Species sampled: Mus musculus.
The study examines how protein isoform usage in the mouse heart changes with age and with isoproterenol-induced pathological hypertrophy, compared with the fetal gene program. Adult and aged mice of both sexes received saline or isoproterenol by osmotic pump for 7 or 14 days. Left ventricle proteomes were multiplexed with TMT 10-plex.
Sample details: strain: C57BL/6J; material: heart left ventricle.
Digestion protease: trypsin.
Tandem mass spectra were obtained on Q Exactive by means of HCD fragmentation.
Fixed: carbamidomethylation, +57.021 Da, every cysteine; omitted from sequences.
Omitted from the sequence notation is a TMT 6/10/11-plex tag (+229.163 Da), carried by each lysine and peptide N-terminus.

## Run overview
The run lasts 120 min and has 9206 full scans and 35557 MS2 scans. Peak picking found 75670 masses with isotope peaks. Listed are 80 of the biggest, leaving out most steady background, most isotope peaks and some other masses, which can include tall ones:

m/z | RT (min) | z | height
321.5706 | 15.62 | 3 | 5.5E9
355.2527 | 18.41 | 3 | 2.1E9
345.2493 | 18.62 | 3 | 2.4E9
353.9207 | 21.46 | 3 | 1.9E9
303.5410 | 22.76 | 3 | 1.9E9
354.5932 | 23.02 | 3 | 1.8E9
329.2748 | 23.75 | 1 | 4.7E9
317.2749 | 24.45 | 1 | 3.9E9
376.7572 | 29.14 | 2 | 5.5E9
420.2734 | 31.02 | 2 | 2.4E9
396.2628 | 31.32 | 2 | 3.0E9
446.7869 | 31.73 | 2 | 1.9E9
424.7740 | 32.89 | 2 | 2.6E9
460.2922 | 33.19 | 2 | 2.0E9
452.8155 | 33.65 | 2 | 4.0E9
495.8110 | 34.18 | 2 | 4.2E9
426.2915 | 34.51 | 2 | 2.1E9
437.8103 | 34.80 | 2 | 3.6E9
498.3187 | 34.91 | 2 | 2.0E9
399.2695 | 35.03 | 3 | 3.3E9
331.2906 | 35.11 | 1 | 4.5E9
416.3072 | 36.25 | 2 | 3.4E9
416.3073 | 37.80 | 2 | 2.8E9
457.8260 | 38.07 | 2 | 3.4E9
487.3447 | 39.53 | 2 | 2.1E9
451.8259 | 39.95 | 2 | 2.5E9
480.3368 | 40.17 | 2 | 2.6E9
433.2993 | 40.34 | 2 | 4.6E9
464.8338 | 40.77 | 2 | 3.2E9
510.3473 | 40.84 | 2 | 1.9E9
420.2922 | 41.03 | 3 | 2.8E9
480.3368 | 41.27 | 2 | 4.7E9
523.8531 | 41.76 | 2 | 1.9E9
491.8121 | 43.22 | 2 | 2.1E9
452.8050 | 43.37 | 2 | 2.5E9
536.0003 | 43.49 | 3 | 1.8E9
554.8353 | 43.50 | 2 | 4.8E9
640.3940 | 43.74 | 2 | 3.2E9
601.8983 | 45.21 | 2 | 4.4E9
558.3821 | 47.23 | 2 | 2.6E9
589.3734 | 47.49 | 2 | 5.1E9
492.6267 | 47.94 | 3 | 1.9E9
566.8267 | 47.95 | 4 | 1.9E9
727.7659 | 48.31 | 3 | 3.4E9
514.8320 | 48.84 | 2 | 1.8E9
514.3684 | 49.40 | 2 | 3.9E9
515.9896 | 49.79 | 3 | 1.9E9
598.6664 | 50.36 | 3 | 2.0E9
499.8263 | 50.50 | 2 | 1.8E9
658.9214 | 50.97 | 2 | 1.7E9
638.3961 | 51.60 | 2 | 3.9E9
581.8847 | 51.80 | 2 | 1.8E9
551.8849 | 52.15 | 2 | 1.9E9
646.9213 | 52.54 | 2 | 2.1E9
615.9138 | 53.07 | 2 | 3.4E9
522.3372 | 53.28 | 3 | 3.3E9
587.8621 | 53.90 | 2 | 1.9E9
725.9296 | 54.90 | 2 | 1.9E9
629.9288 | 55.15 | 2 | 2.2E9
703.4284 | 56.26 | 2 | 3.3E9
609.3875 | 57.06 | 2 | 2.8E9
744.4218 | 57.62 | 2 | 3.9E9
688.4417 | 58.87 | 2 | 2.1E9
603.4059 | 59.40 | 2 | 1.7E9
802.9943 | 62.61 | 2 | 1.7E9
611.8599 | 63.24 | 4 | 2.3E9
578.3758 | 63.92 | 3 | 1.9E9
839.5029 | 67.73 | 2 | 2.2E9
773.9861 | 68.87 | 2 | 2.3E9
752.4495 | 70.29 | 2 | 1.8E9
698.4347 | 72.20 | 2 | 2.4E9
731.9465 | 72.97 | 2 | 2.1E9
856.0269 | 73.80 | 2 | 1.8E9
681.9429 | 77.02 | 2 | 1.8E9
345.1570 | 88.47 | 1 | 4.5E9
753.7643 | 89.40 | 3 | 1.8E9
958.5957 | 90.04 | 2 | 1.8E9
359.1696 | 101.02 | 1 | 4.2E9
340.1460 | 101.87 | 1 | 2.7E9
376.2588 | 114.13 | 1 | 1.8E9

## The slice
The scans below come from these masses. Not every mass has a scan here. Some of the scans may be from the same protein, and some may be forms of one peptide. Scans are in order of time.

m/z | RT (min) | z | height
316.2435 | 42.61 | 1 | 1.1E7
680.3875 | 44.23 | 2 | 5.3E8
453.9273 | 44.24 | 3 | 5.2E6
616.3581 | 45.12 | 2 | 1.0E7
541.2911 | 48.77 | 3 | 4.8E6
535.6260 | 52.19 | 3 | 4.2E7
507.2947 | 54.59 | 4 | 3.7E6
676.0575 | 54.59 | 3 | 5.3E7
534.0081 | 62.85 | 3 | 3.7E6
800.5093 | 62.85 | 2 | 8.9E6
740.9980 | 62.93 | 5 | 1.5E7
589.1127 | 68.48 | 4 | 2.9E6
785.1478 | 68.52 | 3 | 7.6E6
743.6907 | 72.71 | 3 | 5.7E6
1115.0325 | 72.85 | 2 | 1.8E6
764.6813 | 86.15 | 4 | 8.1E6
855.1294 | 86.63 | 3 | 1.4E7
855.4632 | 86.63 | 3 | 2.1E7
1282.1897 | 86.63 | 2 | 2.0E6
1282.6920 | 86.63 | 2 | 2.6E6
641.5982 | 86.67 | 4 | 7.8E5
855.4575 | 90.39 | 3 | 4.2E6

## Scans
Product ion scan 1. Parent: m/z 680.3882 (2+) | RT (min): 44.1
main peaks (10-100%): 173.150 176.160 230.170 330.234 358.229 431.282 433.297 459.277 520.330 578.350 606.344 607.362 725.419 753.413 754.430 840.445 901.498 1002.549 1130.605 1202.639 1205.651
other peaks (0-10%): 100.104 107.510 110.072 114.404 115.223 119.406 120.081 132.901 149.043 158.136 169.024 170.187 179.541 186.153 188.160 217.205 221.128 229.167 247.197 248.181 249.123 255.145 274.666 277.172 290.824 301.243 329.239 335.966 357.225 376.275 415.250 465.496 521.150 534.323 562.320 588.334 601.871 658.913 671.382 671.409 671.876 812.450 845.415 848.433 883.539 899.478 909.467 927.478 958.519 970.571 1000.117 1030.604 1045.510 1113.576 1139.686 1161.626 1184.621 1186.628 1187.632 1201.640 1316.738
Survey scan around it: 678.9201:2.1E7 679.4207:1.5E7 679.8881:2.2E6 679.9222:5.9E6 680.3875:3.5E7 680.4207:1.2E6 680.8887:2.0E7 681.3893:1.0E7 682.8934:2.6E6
Likeliest peptide: QTFFSSGK
Confidence in the match: firm
Close rivals: none in contention
Protein: Carnitine O-palmitoyltransferase 1, muscle isoform (Cpt1b, Q924X2)
Peak labels: Imm-F at 120.081, TF-CO internal at 221.128, cleaved tag at 230.170, TF internal at 249.123, a1 at 330.234, b1 at 358.229, y1 at 376.275, a2 at 431.282, y2 at 433.297, b2 at 459.277, y3 at 520.330, a3 at 578.350, b3-H2O at 588.334, b3 at 606.344, y4 at 607.362, prec-H2O++ at 671.382, prec-NH3++ at 671.876, a4 at 725.419, b4 at 753.413, y5 at 754.430, a5 at 812.450, b5 at 840.445, a6 at 899.478, y6 at 901.498, b6-H2O at 909.467, b6 at 927.478, y7 at 1002.549

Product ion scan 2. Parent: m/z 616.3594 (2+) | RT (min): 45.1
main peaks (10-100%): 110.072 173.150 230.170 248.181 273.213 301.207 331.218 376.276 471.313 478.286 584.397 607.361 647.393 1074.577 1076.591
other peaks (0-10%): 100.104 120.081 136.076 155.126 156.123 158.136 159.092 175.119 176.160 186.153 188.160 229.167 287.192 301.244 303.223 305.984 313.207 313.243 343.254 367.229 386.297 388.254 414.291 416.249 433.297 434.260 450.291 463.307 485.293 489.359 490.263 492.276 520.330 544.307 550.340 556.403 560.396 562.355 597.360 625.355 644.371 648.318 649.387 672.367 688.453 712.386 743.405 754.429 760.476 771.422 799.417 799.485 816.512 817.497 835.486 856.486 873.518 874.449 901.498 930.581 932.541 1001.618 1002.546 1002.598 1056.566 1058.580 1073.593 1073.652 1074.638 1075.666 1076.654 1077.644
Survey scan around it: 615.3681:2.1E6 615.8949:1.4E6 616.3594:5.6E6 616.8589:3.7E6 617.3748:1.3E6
Compared with scan 1, this peptide measures about 128.06 Da lighter. Shared peaks include that scan's y1, y2, y3, y4, y5 and y6. Shifted by that mass: scan 1's b2 to 331.218 (b1 here), b3 to 478.286 (b2 here), b4 to 625.355 (b3 here), b5 to 712.386 (b4 here), b6 to 799.417 (b5 here).
Likeliest peptide: TFFSSGK
Confidence in the match: firm
Close rivals: none in contention
Protein: Carnitine O-palmitoyltransferase 1, muscle isoform (Cpt1b, Q924X2)
Peak labels: Imm-F at 120.081, cleaved tag at 230.170, a1 at 303.223, b1 at 331.218, y1 at 376.276, y2 at 433.297, a2 at 450.291, b2 at 478.286, y3 at 520.330, a3 at 597.360, y4 at 607.361, b3 at 625.355, b4 at 712.386, y5 at 754.429, a5 at 771.422, b5 at 799.417, y6 at 901.498

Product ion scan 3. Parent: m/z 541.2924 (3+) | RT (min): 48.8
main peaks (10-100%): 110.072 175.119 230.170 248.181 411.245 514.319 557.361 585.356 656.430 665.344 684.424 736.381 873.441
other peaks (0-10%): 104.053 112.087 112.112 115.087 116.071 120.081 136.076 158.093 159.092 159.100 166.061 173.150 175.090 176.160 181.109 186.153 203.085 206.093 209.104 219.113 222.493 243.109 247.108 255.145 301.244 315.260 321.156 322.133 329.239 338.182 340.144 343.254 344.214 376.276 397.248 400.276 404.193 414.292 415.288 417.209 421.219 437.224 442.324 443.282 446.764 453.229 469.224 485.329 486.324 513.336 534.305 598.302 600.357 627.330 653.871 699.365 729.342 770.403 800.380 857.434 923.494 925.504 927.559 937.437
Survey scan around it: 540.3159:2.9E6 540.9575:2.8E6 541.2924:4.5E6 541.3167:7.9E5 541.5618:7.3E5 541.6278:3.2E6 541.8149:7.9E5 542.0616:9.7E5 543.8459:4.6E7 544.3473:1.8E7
Likeliest peptide: LGNAVHAMIM[Oxidation]YR isolated at M+1
Confidence in the match: fair
Close rivals: LGNAVHAM[Oxidation]IMYR isolated at M+1 (speculative)
Protein: Carnitine O-palmitoyltransferase 1, muscle isoform (Cpt1b, Q924X2)
Peak labels (first sequence): Imm-M at 104.053, Imm-H at 110.072, Imm-R-NH3 at 112.087, Imm-Y at 136.076, y1-NH3 at 158.093, AM-CO internal at 175.090, y1 at 175.119, HA-CO internal at 181.109, AM internal at 203.085, HA internal at 209.104, cleaved tag at 230.170, y3++ at 243.109, a1 at 315.260, y2-NH3 at 321.156, y2 at 338.182, HAM internal at 340.144, b1 at 343.254, b2 at 400.276, b6++ at 411.245, y3-CH4SO at 421.219, y7-CH4SO++ at 437.224, b7++ at 446.764, HAMI internal at 453.229, y7++ at 469.224, a3 at 486.324, b3 at 514.319, y4-CH4SO at 534.305, a4 at 557.361, b4 at 585.356, y4 at 598.302, a5 at 656.430, y5-CH4SO at 665.344, b5 at 684.424, y5 at 729.342, y6-CH4SO at 736.381, y6 at 800.380, y7-CH4SO at 873.441, y7 at 937.437

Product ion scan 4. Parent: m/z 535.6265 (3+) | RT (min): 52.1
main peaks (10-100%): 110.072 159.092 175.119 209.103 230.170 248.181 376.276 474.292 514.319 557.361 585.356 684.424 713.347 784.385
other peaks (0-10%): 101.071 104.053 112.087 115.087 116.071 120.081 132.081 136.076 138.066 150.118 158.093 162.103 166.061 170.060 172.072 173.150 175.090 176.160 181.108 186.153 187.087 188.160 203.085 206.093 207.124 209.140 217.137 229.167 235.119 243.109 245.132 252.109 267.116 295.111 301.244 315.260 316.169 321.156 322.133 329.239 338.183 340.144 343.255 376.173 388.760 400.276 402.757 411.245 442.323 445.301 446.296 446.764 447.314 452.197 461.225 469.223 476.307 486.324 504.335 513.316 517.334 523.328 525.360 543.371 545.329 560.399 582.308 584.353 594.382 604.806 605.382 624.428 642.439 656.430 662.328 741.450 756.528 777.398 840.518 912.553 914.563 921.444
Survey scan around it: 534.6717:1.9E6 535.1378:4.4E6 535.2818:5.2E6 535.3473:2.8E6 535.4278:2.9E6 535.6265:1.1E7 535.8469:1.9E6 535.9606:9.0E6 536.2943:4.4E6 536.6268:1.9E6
Likeliest peptide: LGNAVHAMIMYR
Confidence in the match: firm
Close rivals: none in contention
Protein: Carnitine O-palmitoyltransferase 1, muscle isoform (Cpt1b, Q924X2)
Peak labels: Imm-M at 104.053, Imm-H at 110.072, Imm-R-NH3 at 112.087, Imm-Y at 136.076, y1-NH3 at 158.093, GN internal at 172.072, AM-CO internal at 175.090, y1 at 175.119, HA-CO internal at 181.108, AM internal at 203.085, HA internal at 209.103, MI-CO internal at 217.137, cleaved tag at 230.170, GNA internal at 243.109, MI internal at 245.132, MY-CO internal at 267.116, MY internal at 295.111, a1 at 315.260, AMI internal at 316.169, y2-NH3 at 321.156, y2 at 338.183, HAM internal at 340.144, b1 at 343.255, MIM internal at 376.173, b2 at 400.276, b6++ at 411.245, b7++ at 446.764, y3-NH3 at 452.197, y7++ at 461.225, y3 at 469.223, a3 at 486.324, b3 at 514.319, a4 at 557.361, y4 at 582.308, b4 at 585.356, a5 at 656.430, b5 at 684.424, y5 at 713.347, y6 at 784.385, y7 at 921.444

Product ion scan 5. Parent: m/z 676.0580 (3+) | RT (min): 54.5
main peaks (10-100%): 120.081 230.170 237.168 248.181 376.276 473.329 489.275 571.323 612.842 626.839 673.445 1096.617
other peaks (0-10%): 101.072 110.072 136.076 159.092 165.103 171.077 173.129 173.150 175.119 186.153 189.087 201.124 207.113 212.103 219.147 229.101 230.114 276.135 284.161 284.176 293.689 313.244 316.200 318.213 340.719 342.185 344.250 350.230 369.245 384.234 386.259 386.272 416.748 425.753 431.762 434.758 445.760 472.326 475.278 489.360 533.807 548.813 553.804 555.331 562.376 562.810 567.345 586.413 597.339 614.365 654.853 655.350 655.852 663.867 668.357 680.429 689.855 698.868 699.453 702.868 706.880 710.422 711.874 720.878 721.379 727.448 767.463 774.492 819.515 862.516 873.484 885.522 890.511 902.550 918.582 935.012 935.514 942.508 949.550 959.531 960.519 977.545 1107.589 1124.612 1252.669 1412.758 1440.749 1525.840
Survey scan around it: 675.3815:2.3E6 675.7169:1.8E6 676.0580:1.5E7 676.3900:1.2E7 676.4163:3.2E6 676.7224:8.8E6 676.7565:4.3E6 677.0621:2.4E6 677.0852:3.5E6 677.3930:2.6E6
Likeliest peptide: RPMLYSFQTSLPK
Confidence in the match: firm
Close rivals: none in contention
Protein: Carnitine O-palmitoyltransferase 1, muscle isoform (Cpt1b, Q924X2)
Peak labels: Imm-Q at 101.072, Imm-F at 120.081, Imm-Y at 136.076, TS-H2O internal at 171.077, SL-CO internal at 173.129, TS internal at 189.087, SL internal at 201.124, QT-H2O internal at 212.103, PM internal at 229.101, QT internal at 230.114, cleaved tag at 230.170, y2++ at 237.168, FQ internal at 276.135, PML internal at 342.185, y1 at 376.276, b1 at 386.272, b5++ at 445.760, y2 at 473.329, b6++ at 489.275, b7-H2O++ at 553.804, b7++ at 562.810, y3 at 586.413, b3-NH3 at 597.339, b3 at 614.365, b8++ at 626.839, b9-H2O++ at 668.357, y4 at 673.445, a4 at 699.453, b4-NH3 at 710.422, b10-H2O++ at 711.874, b10++ at 720.878, b10++ iso1 at 721.379, b4 at 727.448, y5 at 774.492, a5 at 862.516, b5-NH3 at 873.484, y6-NH3 at 885.522, b5 at 890.511, y6 at 902.550, a6 at 949.550, b6-H2O at 959.531, b6-NH3 at 960.519, b6 at 977.545, a7 at 1096.617, b7-NH3 at 1107.589, b7 at 1124.612, b8 at 1252.669, a10 at 1412.758, b10 at 1440.749, y11-H2O at 1525.840
Likely also present: VTHLSTLQVGSLSVK [z=3] - y3 at 562.376, b3 at 567.345, b4 at 680.429, b5 at 767.463, y6 at 819.515, y7 at 918.582

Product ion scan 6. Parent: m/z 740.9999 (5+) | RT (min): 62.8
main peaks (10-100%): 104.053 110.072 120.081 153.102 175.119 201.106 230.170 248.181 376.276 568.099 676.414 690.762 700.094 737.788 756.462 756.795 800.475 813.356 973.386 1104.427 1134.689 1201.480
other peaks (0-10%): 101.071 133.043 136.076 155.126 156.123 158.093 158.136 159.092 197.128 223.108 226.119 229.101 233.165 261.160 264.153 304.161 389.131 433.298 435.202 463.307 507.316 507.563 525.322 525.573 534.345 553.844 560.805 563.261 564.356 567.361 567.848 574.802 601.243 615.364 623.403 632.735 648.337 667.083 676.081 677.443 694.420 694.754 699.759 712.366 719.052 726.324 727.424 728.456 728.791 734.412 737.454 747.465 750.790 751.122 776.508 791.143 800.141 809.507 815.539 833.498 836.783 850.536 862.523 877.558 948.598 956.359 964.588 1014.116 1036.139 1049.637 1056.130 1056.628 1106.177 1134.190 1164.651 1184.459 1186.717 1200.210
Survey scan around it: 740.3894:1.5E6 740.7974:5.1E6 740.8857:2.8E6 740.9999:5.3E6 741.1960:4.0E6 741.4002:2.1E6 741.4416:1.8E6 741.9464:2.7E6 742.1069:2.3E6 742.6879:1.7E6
Likeliest peptide: KLDREEIKPVMALGMVPMCSYQMER isolated at M+2
Confidence in the match: firm
Close rivals: none in contention
Protein: Carnitine O-palmitoyltransferase 1, muscle isoform (Cpt1b, Q924X2)
Peak labels: Imm-Q at 101.071, Imm-M at 104.053, Imm-C(cam) at 133.043, Imm-Y at 136.076, y1-NH3 at 158.093, y1 at 175.119, PV internal at 197.128, PM-CO internal at 201.106, PM internal at 229.101, cleaved tag at 230.170, y2 at 304.161, PMC internal at 389.131, y3 at 435.202, y4 at 563.261, b8+++ at 567.361, y9++ at 601.243, b6++ at 615.364, b10+++ at 632.735, b11+++ at 676.414, b12+++ at 700.094, y5 at 726.324, b13+++ at 737.788, b14+++ at 756.795, b15+++ at 800.475, y6 at 813.356, b3 at 815.539, b16+++ at 833.498, b8++ at 850.536, b10++ at 948.598, y7-NH3 at 956.359, y7 at 973.386, b11++ at 1014.116, b12++ at 1049.637, y8 at 1104.427, b13++ at 1106.177, b14++ at 1134.689, y9-NH3 at 1184.459, b15++ at 1200.210, y9 at 1201.480

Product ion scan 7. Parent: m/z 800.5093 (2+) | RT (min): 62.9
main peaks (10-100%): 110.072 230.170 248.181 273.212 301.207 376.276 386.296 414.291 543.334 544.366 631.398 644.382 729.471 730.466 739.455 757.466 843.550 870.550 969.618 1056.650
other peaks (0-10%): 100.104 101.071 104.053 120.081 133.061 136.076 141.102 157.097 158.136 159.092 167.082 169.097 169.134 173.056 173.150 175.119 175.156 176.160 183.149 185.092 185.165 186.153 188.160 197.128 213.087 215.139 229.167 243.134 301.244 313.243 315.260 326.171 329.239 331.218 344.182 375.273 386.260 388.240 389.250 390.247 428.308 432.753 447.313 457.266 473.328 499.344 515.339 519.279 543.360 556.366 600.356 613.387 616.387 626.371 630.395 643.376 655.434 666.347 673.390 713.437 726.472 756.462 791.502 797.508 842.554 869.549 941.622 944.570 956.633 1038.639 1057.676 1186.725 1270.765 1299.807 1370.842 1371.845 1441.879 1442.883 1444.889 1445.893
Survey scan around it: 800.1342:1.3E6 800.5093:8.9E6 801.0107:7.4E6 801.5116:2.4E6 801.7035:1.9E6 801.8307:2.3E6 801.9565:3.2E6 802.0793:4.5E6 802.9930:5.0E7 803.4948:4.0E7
Likeliest peptide: AIETLLVSPAK
Confidence in the match: firm
Close rivals: none in contention
Protein: Nascent polypeptide-associated complex subunit alpha, muscle-specific form (Naca, P70670)
Peak labels: PA-CO internal at 141.102, SP-CO internal at 157.097, SP-H2O internal at 167.082, PA internal at 169.097, SP internal at 185.092, TL-H2O internal at 197.128, TL internal at 215.139, cleaved tag at 230.170, IE internal at 243.134, a1 at 273.212, b1 at 301.207, IET-H2O internal at 326.171, IET internal at 344.182, y1 at 376.276, a2 at 386.296, b2 at 414.291, y2 at 447.313, IETL internal at 457.266, a3 at 515.339, b3 at 543.334, y3 at 544.366, y4-H2O at 613.387, a4 at 616.387, b4-H2O at 626.371, y4 at 631.398, b4 at 644.382, y5-NH3 at 713.437, a5 at 729.471, y5 at 730.466, b5-H2O at 739.455, b5 at 757.466, prec-H2O++ at 791.502, a6 at 842.554, y6 at 843.550, b6 at 870.550, a7 at 941.622, y7 at 956.633, b7 at 969.618, b8-H2O at 1038.639, b8 at 1056.650, y8 at 1057.676, y9 at 1186.725, y10 at 1299.807

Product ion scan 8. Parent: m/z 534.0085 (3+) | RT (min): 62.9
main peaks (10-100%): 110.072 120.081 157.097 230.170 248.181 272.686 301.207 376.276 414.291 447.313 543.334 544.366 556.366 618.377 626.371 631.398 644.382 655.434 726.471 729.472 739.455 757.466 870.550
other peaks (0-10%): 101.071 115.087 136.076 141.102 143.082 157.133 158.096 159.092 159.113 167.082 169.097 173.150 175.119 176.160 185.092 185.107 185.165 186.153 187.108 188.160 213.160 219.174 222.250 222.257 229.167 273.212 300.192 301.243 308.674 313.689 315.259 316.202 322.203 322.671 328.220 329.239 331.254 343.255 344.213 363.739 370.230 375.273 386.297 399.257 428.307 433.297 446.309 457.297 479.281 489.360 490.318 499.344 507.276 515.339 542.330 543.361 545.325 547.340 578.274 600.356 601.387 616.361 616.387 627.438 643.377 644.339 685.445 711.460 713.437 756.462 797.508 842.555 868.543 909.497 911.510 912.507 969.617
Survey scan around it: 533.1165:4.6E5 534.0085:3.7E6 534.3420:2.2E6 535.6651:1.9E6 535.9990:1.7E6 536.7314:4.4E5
The same neutral mass as scan 7, in a different charge state and at about the same time. Recurring here: that scan's b4, b5, b6, b7, y1, y2, y3 and y4.
Likeliest peptide: AIETLLVSPAK
Confidence in the match: firm
Close rivals: none in contention
Protein: Nascent polypeptide-associated complex subunit alpha, muscle-specific form (Naca, P70670)
Peak labels: PA-CO internal at 141.102, SP-CO internal at 157.097, VS-CO internal at 159.113, SP-H2O internal at 167.082, PA internal at 169.097, SP internal at 185.092, LV-CO internal at 185.165, VS internal at 187.108, LV internal at 213.160, cleaved tag at 230.170, y3++ at 272.686, a1 at 273.212, LVS internal at 300.192, b1 at 301.207, y4++ at 316.202, TLL internal at 328.220, y1 at 376.276, a2 at 386.297, b2 at 414.291, y2 at 447.313, a3 at 515.339, b3 at 543.334, y3 at 544.366, a4 at 616.387, b4-H2O at 626.371, y4 at 631.398, b4 at 644.382, y5-NH3 at 713.437, a5 at 729.472, b5-H2O at 739.455, b5 at 757.466, a6 at 842.555, b6 at 870.550, b7 at 969.617

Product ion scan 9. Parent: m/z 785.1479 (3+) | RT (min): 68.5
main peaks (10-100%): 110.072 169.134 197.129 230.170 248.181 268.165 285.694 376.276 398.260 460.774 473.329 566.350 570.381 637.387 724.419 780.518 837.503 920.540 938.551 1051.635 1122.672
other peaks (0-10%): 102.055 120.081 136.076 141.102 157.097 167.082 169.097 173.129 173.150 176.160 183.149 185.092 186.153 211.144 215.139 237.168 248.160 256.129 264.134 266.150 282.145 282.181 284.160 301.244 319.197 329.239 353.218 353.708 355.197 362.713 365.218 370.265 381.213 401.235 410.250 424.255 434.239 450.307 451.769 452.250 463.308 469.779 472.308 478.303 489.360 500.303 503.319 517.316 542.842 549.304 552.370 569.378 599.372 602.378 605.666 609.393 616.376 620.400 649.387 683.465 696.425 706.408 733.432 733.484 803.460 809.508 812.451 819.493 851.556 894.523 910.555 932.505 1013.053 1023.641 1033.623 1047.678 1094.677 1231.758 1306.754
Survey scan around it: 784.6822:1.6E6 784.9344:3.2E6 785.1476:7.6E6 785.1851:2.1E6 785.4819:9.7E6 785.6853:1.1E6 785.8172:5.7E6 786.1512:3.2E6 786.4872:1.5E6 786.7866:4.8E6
Likeliest peptide: PAPAASLTLAPSPVAPLPPK
Confidence in the match: firm
Close rivals: none in contention
Protein: Nascent polypeptide-associated complex subunit alpha, muscle-specific form (Naca, P70670)
Peak labels: AP-CO internal at 141.102, PS-CO internal at 157.097, PS-H2O internal at 167.082, AP internal at 169.097, PV-CO internal at 169.134, PL-CO internal at 183.149, PS internal at 185.092, PV internal at 197.129, PL internal at 211.144, LT internal at 215.139, cleaved tag at 230.170, y2++ at 237.168, APS internal at 256.129, PSP-H2O internal at 264.134, SPV-H2O internal at 266.150, PVA internal at 268.165, PSP internal at 282.145, LAP internal at 282.181, SPV internal at 284.160, y3++ at 285.694, SPVA internal at 355.197, PVAP internal at 365.218, a2 at 370.265, y1 at 376.276, PSPV internal at 381.213, b2 at 398.260, PSPVA internal at 452.250, y2 at 473.329, PVAPL internal at 478.303, PSPVAP internal at 549.304, y3-H2O at 552.370, b4 at 566.350, y3 at 570.381, a5 at 609.393, b5 at 637.387, y4 at 683.465, a6 at 696.425, b6-H2O at 706.408, b6 at 724.419, y5 at 780.518, a7 at 809.508, b7-H2O at 819.493, b7 at 837.503, y6 at 851.556, a8 at 910.555, b8-H2O at 920.540, b8 at 938.551, a9 at 1023.641, b9-H2O at 1033.623, y8 at 1047.678, b9 at 1051.635, a10 at 1094.677, b10 at 1122.672, y10 at 1231.758, b12 at 1306.754

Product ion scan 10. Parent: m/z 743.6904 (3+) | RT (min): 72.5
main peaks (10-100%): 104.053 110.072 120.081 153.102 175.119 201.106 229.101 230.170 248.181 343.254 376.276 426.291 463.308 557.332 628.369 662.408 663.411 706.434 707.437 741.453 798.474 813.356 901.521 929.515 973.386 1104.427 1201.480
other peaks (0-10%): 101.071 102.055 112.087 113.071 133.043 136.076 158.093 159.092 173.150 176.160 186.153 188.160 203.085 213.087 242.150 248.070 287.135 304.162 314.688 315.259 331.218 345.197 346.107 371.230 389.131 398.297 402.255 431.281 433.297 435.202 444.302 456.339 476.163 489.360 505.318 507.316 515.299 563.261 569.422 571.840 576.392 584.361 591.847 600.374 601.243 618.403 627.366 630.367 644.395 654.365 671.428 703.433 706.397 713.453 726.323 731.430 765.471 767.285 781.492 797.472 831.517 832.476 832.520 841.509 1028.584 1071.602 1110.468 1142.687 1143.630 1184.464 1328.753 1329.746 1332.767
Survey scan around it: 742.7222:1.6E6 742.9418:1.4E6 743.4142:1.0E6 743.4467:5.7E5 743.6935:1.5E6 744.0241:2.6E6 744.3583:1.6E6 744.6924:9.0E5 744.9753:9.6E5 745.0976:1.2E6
Likeliest peptide: PVMALGMVPMCSYQMER
Confidence in the match: firm
Close rivals: none in contention
Protein: Carnitine O-palmitoyltransferase 1, muscle isoform (Cpt1b, Q924X2)
Peak labels: Imm-Q at 101.071, Imm-E at 102.055, Imm-M at 104.053, Imm-R-NH3 at 112.087, Imm-C(cam) at 133.043, Imm-Y at 136.076, y1-NH3 at 158.093, y1 at 175.119, PM-CO internal at 201.106, MA internal at 203.085, PM internal at 229.101, cleaved tag at 230.170, ALG internal at 242.150, CS internal at 248.070, y2-NH3 at 287.135, y2 at 304.162, PMC internal at 389.131, a2 at 398.297, b2 at 426.291, y3 at 435.202, PMCS internal at 476.163, b3 at 557.332, y4 at 563.261, a4 at 600.374, y9++ at 601.243, b4 at 628.369, y5 at 726.323, b5 at 741.453, PMCSYQ internal at 767.285, b6 at 798.474, y6 at 813.356, a7 at 901.521, b7 at 929.515, y7 at 973.386, b8 at 1028.584, y8 at 1104.427, y9-NH3 at 1184.464, y9 at 1201.480

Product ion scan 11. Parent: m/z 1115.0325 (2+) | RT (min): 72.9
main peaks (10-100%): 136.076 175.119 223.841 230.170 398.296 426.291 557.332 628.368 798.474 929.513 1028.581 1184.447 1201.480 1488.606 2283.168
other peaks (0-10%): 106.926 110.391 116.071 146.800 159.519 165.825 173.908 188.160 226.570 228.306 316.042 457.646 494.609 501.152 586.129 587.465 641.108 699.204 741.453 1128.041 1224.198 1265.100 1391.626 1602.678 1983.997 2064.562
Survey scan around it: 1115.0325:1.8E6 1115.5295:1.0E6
The same neutral mass as scan 10, at another charge and at about the same time. Shared peaks include that scan's b3, b4, b5, b6, b7, b8, y1 and y9.
Likeliest peptide: PVMALGMVPMCSYQMER
Confidence in the match: firm
Close rivals: none in contention
Protein: Carnitine O-palmitoyltransferase 1, muscle isoform (Cpt1b, Q924X2)
Peak labels: Imm-Y at 136.076, y1 at 175.119, cleaved tag at 230.170, a2 at 398.296, b2 at 426.291, b3 at 557.332, b4 at 628.368, b5 at 741.453, b6 at 798.474, b7 at 929.513, b8 at 1028.581, y9-NH3 at 1184.447, y9 at 1201.480, y12 at 1488.606

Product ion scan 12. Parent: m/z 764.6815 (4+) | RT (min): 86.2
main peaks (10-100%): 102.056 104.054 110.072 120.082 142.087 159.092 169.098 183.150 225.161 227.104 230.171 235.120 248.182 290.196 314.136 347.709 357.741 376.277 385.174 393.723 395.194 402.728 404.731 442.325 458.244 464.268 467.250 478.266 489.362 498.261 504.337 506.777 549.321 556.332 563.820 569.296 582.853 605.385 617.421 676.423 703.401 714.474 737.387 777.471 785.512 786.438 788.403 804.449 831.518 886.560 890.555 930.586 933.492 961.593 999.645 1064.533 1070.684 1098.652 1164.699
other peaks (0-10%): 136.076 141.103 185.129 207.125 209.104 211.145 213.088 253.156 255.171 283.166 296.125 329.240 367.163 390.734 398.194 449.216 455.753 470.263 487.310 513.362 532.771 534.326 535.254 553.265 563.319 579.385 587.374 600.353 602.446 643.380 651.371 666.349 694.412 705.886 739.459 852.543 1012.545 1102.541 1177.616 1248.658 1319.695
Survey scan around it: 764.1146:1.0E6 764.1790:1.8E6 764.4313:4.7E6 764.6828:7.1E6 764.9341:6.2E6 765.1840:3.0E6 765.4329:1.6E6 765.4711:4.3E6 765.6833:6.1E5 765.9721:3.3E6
Likeliest peptide: GPTAFTEMLAAPAPESALAITAPIQK isolated at M+1
Confidence in the match: firm
Close rivals: none in contention
Protein: Nascent polypeptide-associated complex subunit alpha, muscle-specific form (Naca, P70670)
Peak labels: Imm-E at 102.056, Imm-M at 104.054, Imm-F at 120.082, cleaved tag at 230.171, PES-H2O internal at 296.125, PES internal at 314.136, y4++ at 357.741, y1 at 376.277, APES internal at 385.174, PAPE internal at 395.194, y2-NH3 at 487.310, PESAL internal at 498.261, y2 at 504.337, PAPESA internal at 553.265, b4 at 556.332, PESALA internal at 569.296, y3 at 617.421, b5 at 703.401, y4 at 714.474, y5 at 785.512, b6-H2O at 786.438, b6 at 804.449, y6 at 886.560, b7 at 933.492, y7 at 999.645, b8 at 1064.533, y8 at 1070.684, b9 at 1177.616, b10 at 1248.658, b11 at 1319.695

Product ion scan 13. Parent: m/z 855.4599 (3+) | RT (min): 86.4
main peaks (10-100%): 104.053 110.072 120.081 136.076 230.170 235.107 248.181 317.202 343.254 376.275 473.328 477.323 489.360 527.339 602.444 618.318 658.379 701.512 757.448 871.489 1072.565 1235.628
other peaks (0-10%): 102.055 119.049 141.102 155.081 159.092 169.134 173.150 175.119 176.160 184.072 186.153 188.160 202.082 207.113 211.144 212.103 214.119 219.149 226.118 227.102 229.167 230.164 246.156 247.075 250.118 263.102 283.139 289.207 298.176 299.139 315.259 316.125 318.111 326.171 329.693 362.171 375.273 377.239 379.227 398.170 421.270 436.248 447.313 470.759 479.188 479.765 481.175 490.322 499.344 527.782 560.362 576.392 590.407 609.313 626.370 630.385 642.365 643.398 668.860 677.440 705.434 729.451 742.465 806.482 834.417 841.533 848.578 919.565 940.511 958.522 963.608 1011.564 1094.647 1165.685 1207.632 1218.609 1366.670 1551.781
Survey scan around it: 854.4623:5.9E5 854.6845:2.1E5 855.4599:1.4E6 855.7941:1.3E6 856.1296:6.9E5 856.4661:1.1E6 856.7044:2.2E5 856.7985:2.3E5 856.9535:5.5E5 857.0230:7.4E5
Likeliest peptide: SPLMVNSNYYAMDFVLIK isolated at M+1
Confidence in the match: firm
Close rivals: none in contention
Protein: Carnitine O-palmitoyltransferase 1, muscle isoform (Cpt1b, Q924X2)
Peak labels: Imm-M at 104.053, Imm-F at 120.081, Imm-Y at 136.076, NS-H2O internal at 184.072, NS internal at 202.082, YA-CO internal at 207.113, PL internal at 211.144, VN internal at 214.119, cleaved tag at 230.170, YA internal at 235.107, MD internal at 247.075, DF internal at 263.102, a1 at 289.207, NSN internal at 316.125, b1 at 317.202, AMD internal at 318.111, DFV internal at 362.171, y1 at 376.275, YYA internal at 398.170, NSNY internal at 479.188, YAMD internal at 481.175, y2 at 489.360, a3 at 499.344, b3 at 527.339, y3 at 602.444, a4 at 630.385, b4 at 658.379, y4 at 701.512, a5 at 729.451, b5 at 757.448, y5 at 848.578, b6 at 871.489, b7-H2O at 940.511, b7 at 958.522, y6 at 963.608, b8 at 1072.565, y7 at 1094.647, y8 at 1165.685, a9 at 1207.632, b9-NH3 at 1218.609, b9 at 1235.628

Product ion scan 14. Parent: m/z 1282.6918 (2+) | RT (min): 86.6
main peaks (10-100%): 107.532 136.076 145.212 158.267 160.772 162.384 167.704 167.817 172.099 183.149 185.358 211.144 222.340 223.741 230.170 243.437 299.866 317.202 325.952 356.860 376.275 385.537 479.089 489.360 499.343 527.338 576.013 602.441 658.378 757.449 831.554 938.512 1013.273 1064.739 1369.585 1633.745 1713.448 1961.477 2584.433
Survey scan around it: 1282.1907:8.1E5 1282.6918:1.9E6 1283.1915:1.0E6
Likeliest peptide: SPLMVNSNYYAMDFVLIK isolated at M+1
Confidence in the match: good
Close rivals: none in contention
Protein: Carnitine O-palmitoyltransferase 1, muscle isoform (Cpt1b, Q924X2)
Peak labels: Imm-Y at 136.076, cleaved tag at 230.170, b1 at 317.202, y1 at 376.275, y2 at 489.360, a3 at 499.343, b3 at 527.338, y3 at 602.441, b4 at 658.378, b5 at 757.449, y5-NH3 at 831.554

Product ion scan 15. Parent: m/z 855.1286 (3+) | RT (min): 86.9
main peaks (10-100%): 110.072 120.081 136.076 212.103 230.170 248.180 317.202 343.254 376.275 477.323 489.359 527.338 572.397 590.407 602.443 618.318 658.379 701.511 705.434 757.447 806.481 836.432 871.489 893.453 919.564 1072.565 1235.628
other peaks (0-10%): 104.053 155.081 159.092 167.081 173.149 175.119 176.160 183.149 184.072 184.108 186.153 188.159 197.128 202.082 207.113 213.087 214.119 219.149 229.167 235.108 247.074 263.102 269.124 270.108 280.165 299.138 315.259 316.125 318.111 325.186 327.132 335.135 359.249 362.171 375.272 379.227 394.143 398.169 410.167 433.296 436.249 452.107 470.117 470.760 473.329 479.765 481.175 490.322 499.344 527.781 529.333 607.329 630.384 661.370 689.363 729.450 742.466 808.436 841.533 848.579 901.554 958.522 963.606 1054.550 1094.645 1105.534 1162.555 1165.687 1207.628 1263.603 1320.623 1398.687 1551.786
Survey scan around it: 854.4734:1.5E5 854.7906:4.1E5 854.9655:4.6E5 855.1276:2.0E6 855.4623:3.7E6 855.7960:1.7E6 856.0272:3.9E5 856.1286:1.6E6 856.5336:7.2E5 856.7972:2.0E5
Likeliest peptide: SPLMVNSNYYAMDFVLIK
Confidence in the match: firm
Close rivals: none in contention
Protein: Carnitine O-palmitoyltransferase 1, muscle isoform (Cpt1b, Q924X2)
Peak labels: Imm-M at 104.053, Imm-F at 120.081, Imm-Y at 136.076, NS-H2O internal at 184.072, NS internal at 202.082, YA-CO internal at 207.113, VN internal at 214.119, cleaved tag at 230.170, YA internal at 235.108, MD internal at 247.074, DF internal at 263.102, YY-CO internal at 299.138, NSN internal at 316.125, b1 at 317.202, AMD internal at 318.111, YY internal at 327.132, y1-NH3 at 359.249, DFV internal at 362.171, y1 at 376.275, MDF internal at 394.143, YYA internal at 398.169, YAMD internal at 481.175, y2 at 489.359, a3 at 499.344, b3 at 527.338, y3 at 602.443, a4 at 630.384, b4 at 658.379, y4 at 701.511, a5 at 729.450, b5 at 757.447, y5 at 848.579, b6 at 871.489, b7 at 958.522, y6 at 963.606, b8-H2O at 1054.550, b8 at 1072.565, y7 at 1094.645, y8 at 1165.687, a9 at 1207.628, b9 at 1235.628, b10 at 1398.687

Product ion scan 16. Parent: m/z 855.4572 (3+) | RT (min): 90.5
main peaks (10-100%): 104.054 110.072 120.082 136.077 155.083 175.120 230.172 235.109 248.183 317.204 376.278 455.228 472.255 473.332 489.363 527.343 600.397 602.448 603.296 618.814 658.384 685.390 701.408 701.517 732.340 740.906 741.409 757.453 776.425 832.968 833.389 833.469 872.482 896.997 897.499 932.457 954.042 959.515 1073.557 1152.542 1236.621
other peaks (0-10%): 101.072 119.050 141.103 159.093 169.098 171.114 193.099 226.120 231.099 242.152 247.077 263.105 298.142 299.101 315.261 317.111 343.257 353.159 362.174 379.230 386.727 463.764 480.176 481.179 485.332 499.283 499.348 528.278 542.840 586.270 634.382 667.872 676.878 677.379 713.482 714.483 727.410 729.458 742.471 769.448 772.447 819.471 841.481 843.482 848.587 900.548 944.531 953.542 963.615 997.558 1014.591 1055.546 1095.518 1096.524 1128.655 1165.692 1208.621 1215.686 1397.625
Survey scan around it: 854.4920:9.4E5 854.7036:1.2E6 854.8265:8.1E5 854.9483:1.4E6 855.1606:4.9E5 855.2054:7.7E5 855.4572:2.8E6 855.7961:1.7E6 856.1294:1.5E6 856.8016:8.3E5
Compared with scan 15, this peptide measures about 0.99 Da heavier. Shared peaks include that scan's b5, y1, y2, y3, y4, y5, y6 and y8. Moved by the same mass: that scan's b6 to 872.482, b7 to 959.515, b8 to 1073.557, b9 to 1236.621.
Likeliest peptide: SPLMVN[Deamidated]SNYYAMDFVLIK
Confidence in the match: firm
Close rivals: none in contention
Protein: Carnitine O-palmitoyltransferase 1, muscle isoform (Cpt1b, Q924X2)
Peak labels: Imm-M at 104.054, Imm-F at 120.082, Imm-Y at 136.077, cleaved tag at 230.172, N[Deamidated]SN-H2O internal at 299.101, N[Deamidated]SN internal at 317.111, b1 at 317.204, DFV internal at 362.174, y1 at 376.278, N[Deamidated]SNY internal at 480.176, YAMD internal at 481.179, y2 at 489.363, a3 at 499.348, b3 at 527.343, y3 at 602.448, b4 at 658.384, y4 at 701.517, a5 at 729.458, b5 at 757.453, y5 at 848.587, b6 at 872.482, b7 at 959.515, y6 at 963.615, b8-H2O at 1055.546, b8 at 1073.557, y8 at 1165.692, a9 at 1208.621, b9 at 1236.621

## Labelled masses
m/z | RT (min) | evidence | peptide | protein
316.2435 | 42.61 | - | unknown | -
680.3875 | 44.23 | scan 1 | QTFFSSGK | Cpt1b
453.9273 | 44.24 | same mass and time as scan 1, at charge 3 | QTFFSSGK | Cpt1b
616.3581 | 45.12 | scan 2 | TFFSSGK | Cpt1b
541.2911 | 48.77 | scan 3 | LGNAVHAMIM[Oxidation]YR isolated at M+1 (site uncertain) | Cpt1b
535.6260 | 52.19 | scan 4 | LGNAVHAMIMYR | Cpt1b
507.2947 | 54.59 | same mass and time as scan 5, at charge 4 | RPMLYSFQTSLPK | Cpt1b
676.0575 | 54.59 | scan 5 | RPMLYSFQTSLPK | Cpt1b
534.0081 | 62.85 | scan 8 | AIETLLVSPAK | Naca
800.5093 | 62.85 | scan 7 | AIETLLVSPAK | Naca
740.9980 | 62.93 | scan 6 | KLDREEIKPVMALGMVPMCSYQMER isolated at M+2 | Cpt1b
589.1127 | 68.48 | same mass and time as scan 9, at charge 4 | PAPAASLTLAPSPVAPLPPK | Naca
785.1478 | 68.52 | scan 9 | PAPAASLTLAPSPVAPLPPK | Naca
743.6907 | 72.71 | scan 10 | PVMALGMVPMCSYQMER | Cpt1b
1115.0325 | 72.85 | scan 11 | PVMALGMVPMCSYQMER | Cpt1b
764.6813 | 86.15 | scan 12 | GPTAFTEMLAAPAPESALAITAPIQK isolated at M+1 | Naca
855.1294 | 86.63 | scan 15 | SPLMVNSNYYAMDFVLIK | Cpt1b
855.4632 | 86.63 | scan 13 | SPLMVNSNYYAMDFVLIK isolated at M+1 | Cpt1b
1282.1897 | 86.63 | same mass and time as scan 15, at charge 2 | SPLMVNSNYYAMDFVLIK | Cpt1b
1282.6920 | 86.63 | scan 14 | SPLMVNSNYYAMDFVLIK isolated at M+1 | Cpt1b
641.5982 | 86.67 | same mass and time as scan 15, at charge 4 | SPLMVNSNYYAMDFVLIK | Cpt1b
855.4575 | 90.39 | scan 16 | SPLMVN[Deamidated]SNYYAMDFVLIK | Cpt1b

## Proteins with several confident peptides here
- Scans 1, 2, 3, 4, 5, 6, 10, 11, 13, 14, 15 and 16: 7 peptides of Carnitine O-palmitoyltransferase 1, muscle isoform (Cpt1b, Q924X2). These scans cover residues 163-175, 248-265, 274-285, 287-311 and 397-404 of its 772 residues.
- Scans 7, 8, 9 and 12: 3 peptides of Nascent polypeptide-associated complex subunit alpha, muscle-specific form (Naca, P70670). These scans cover residues 1781-1806, 1852-1862 and 1903-1922 of its 2187 residues.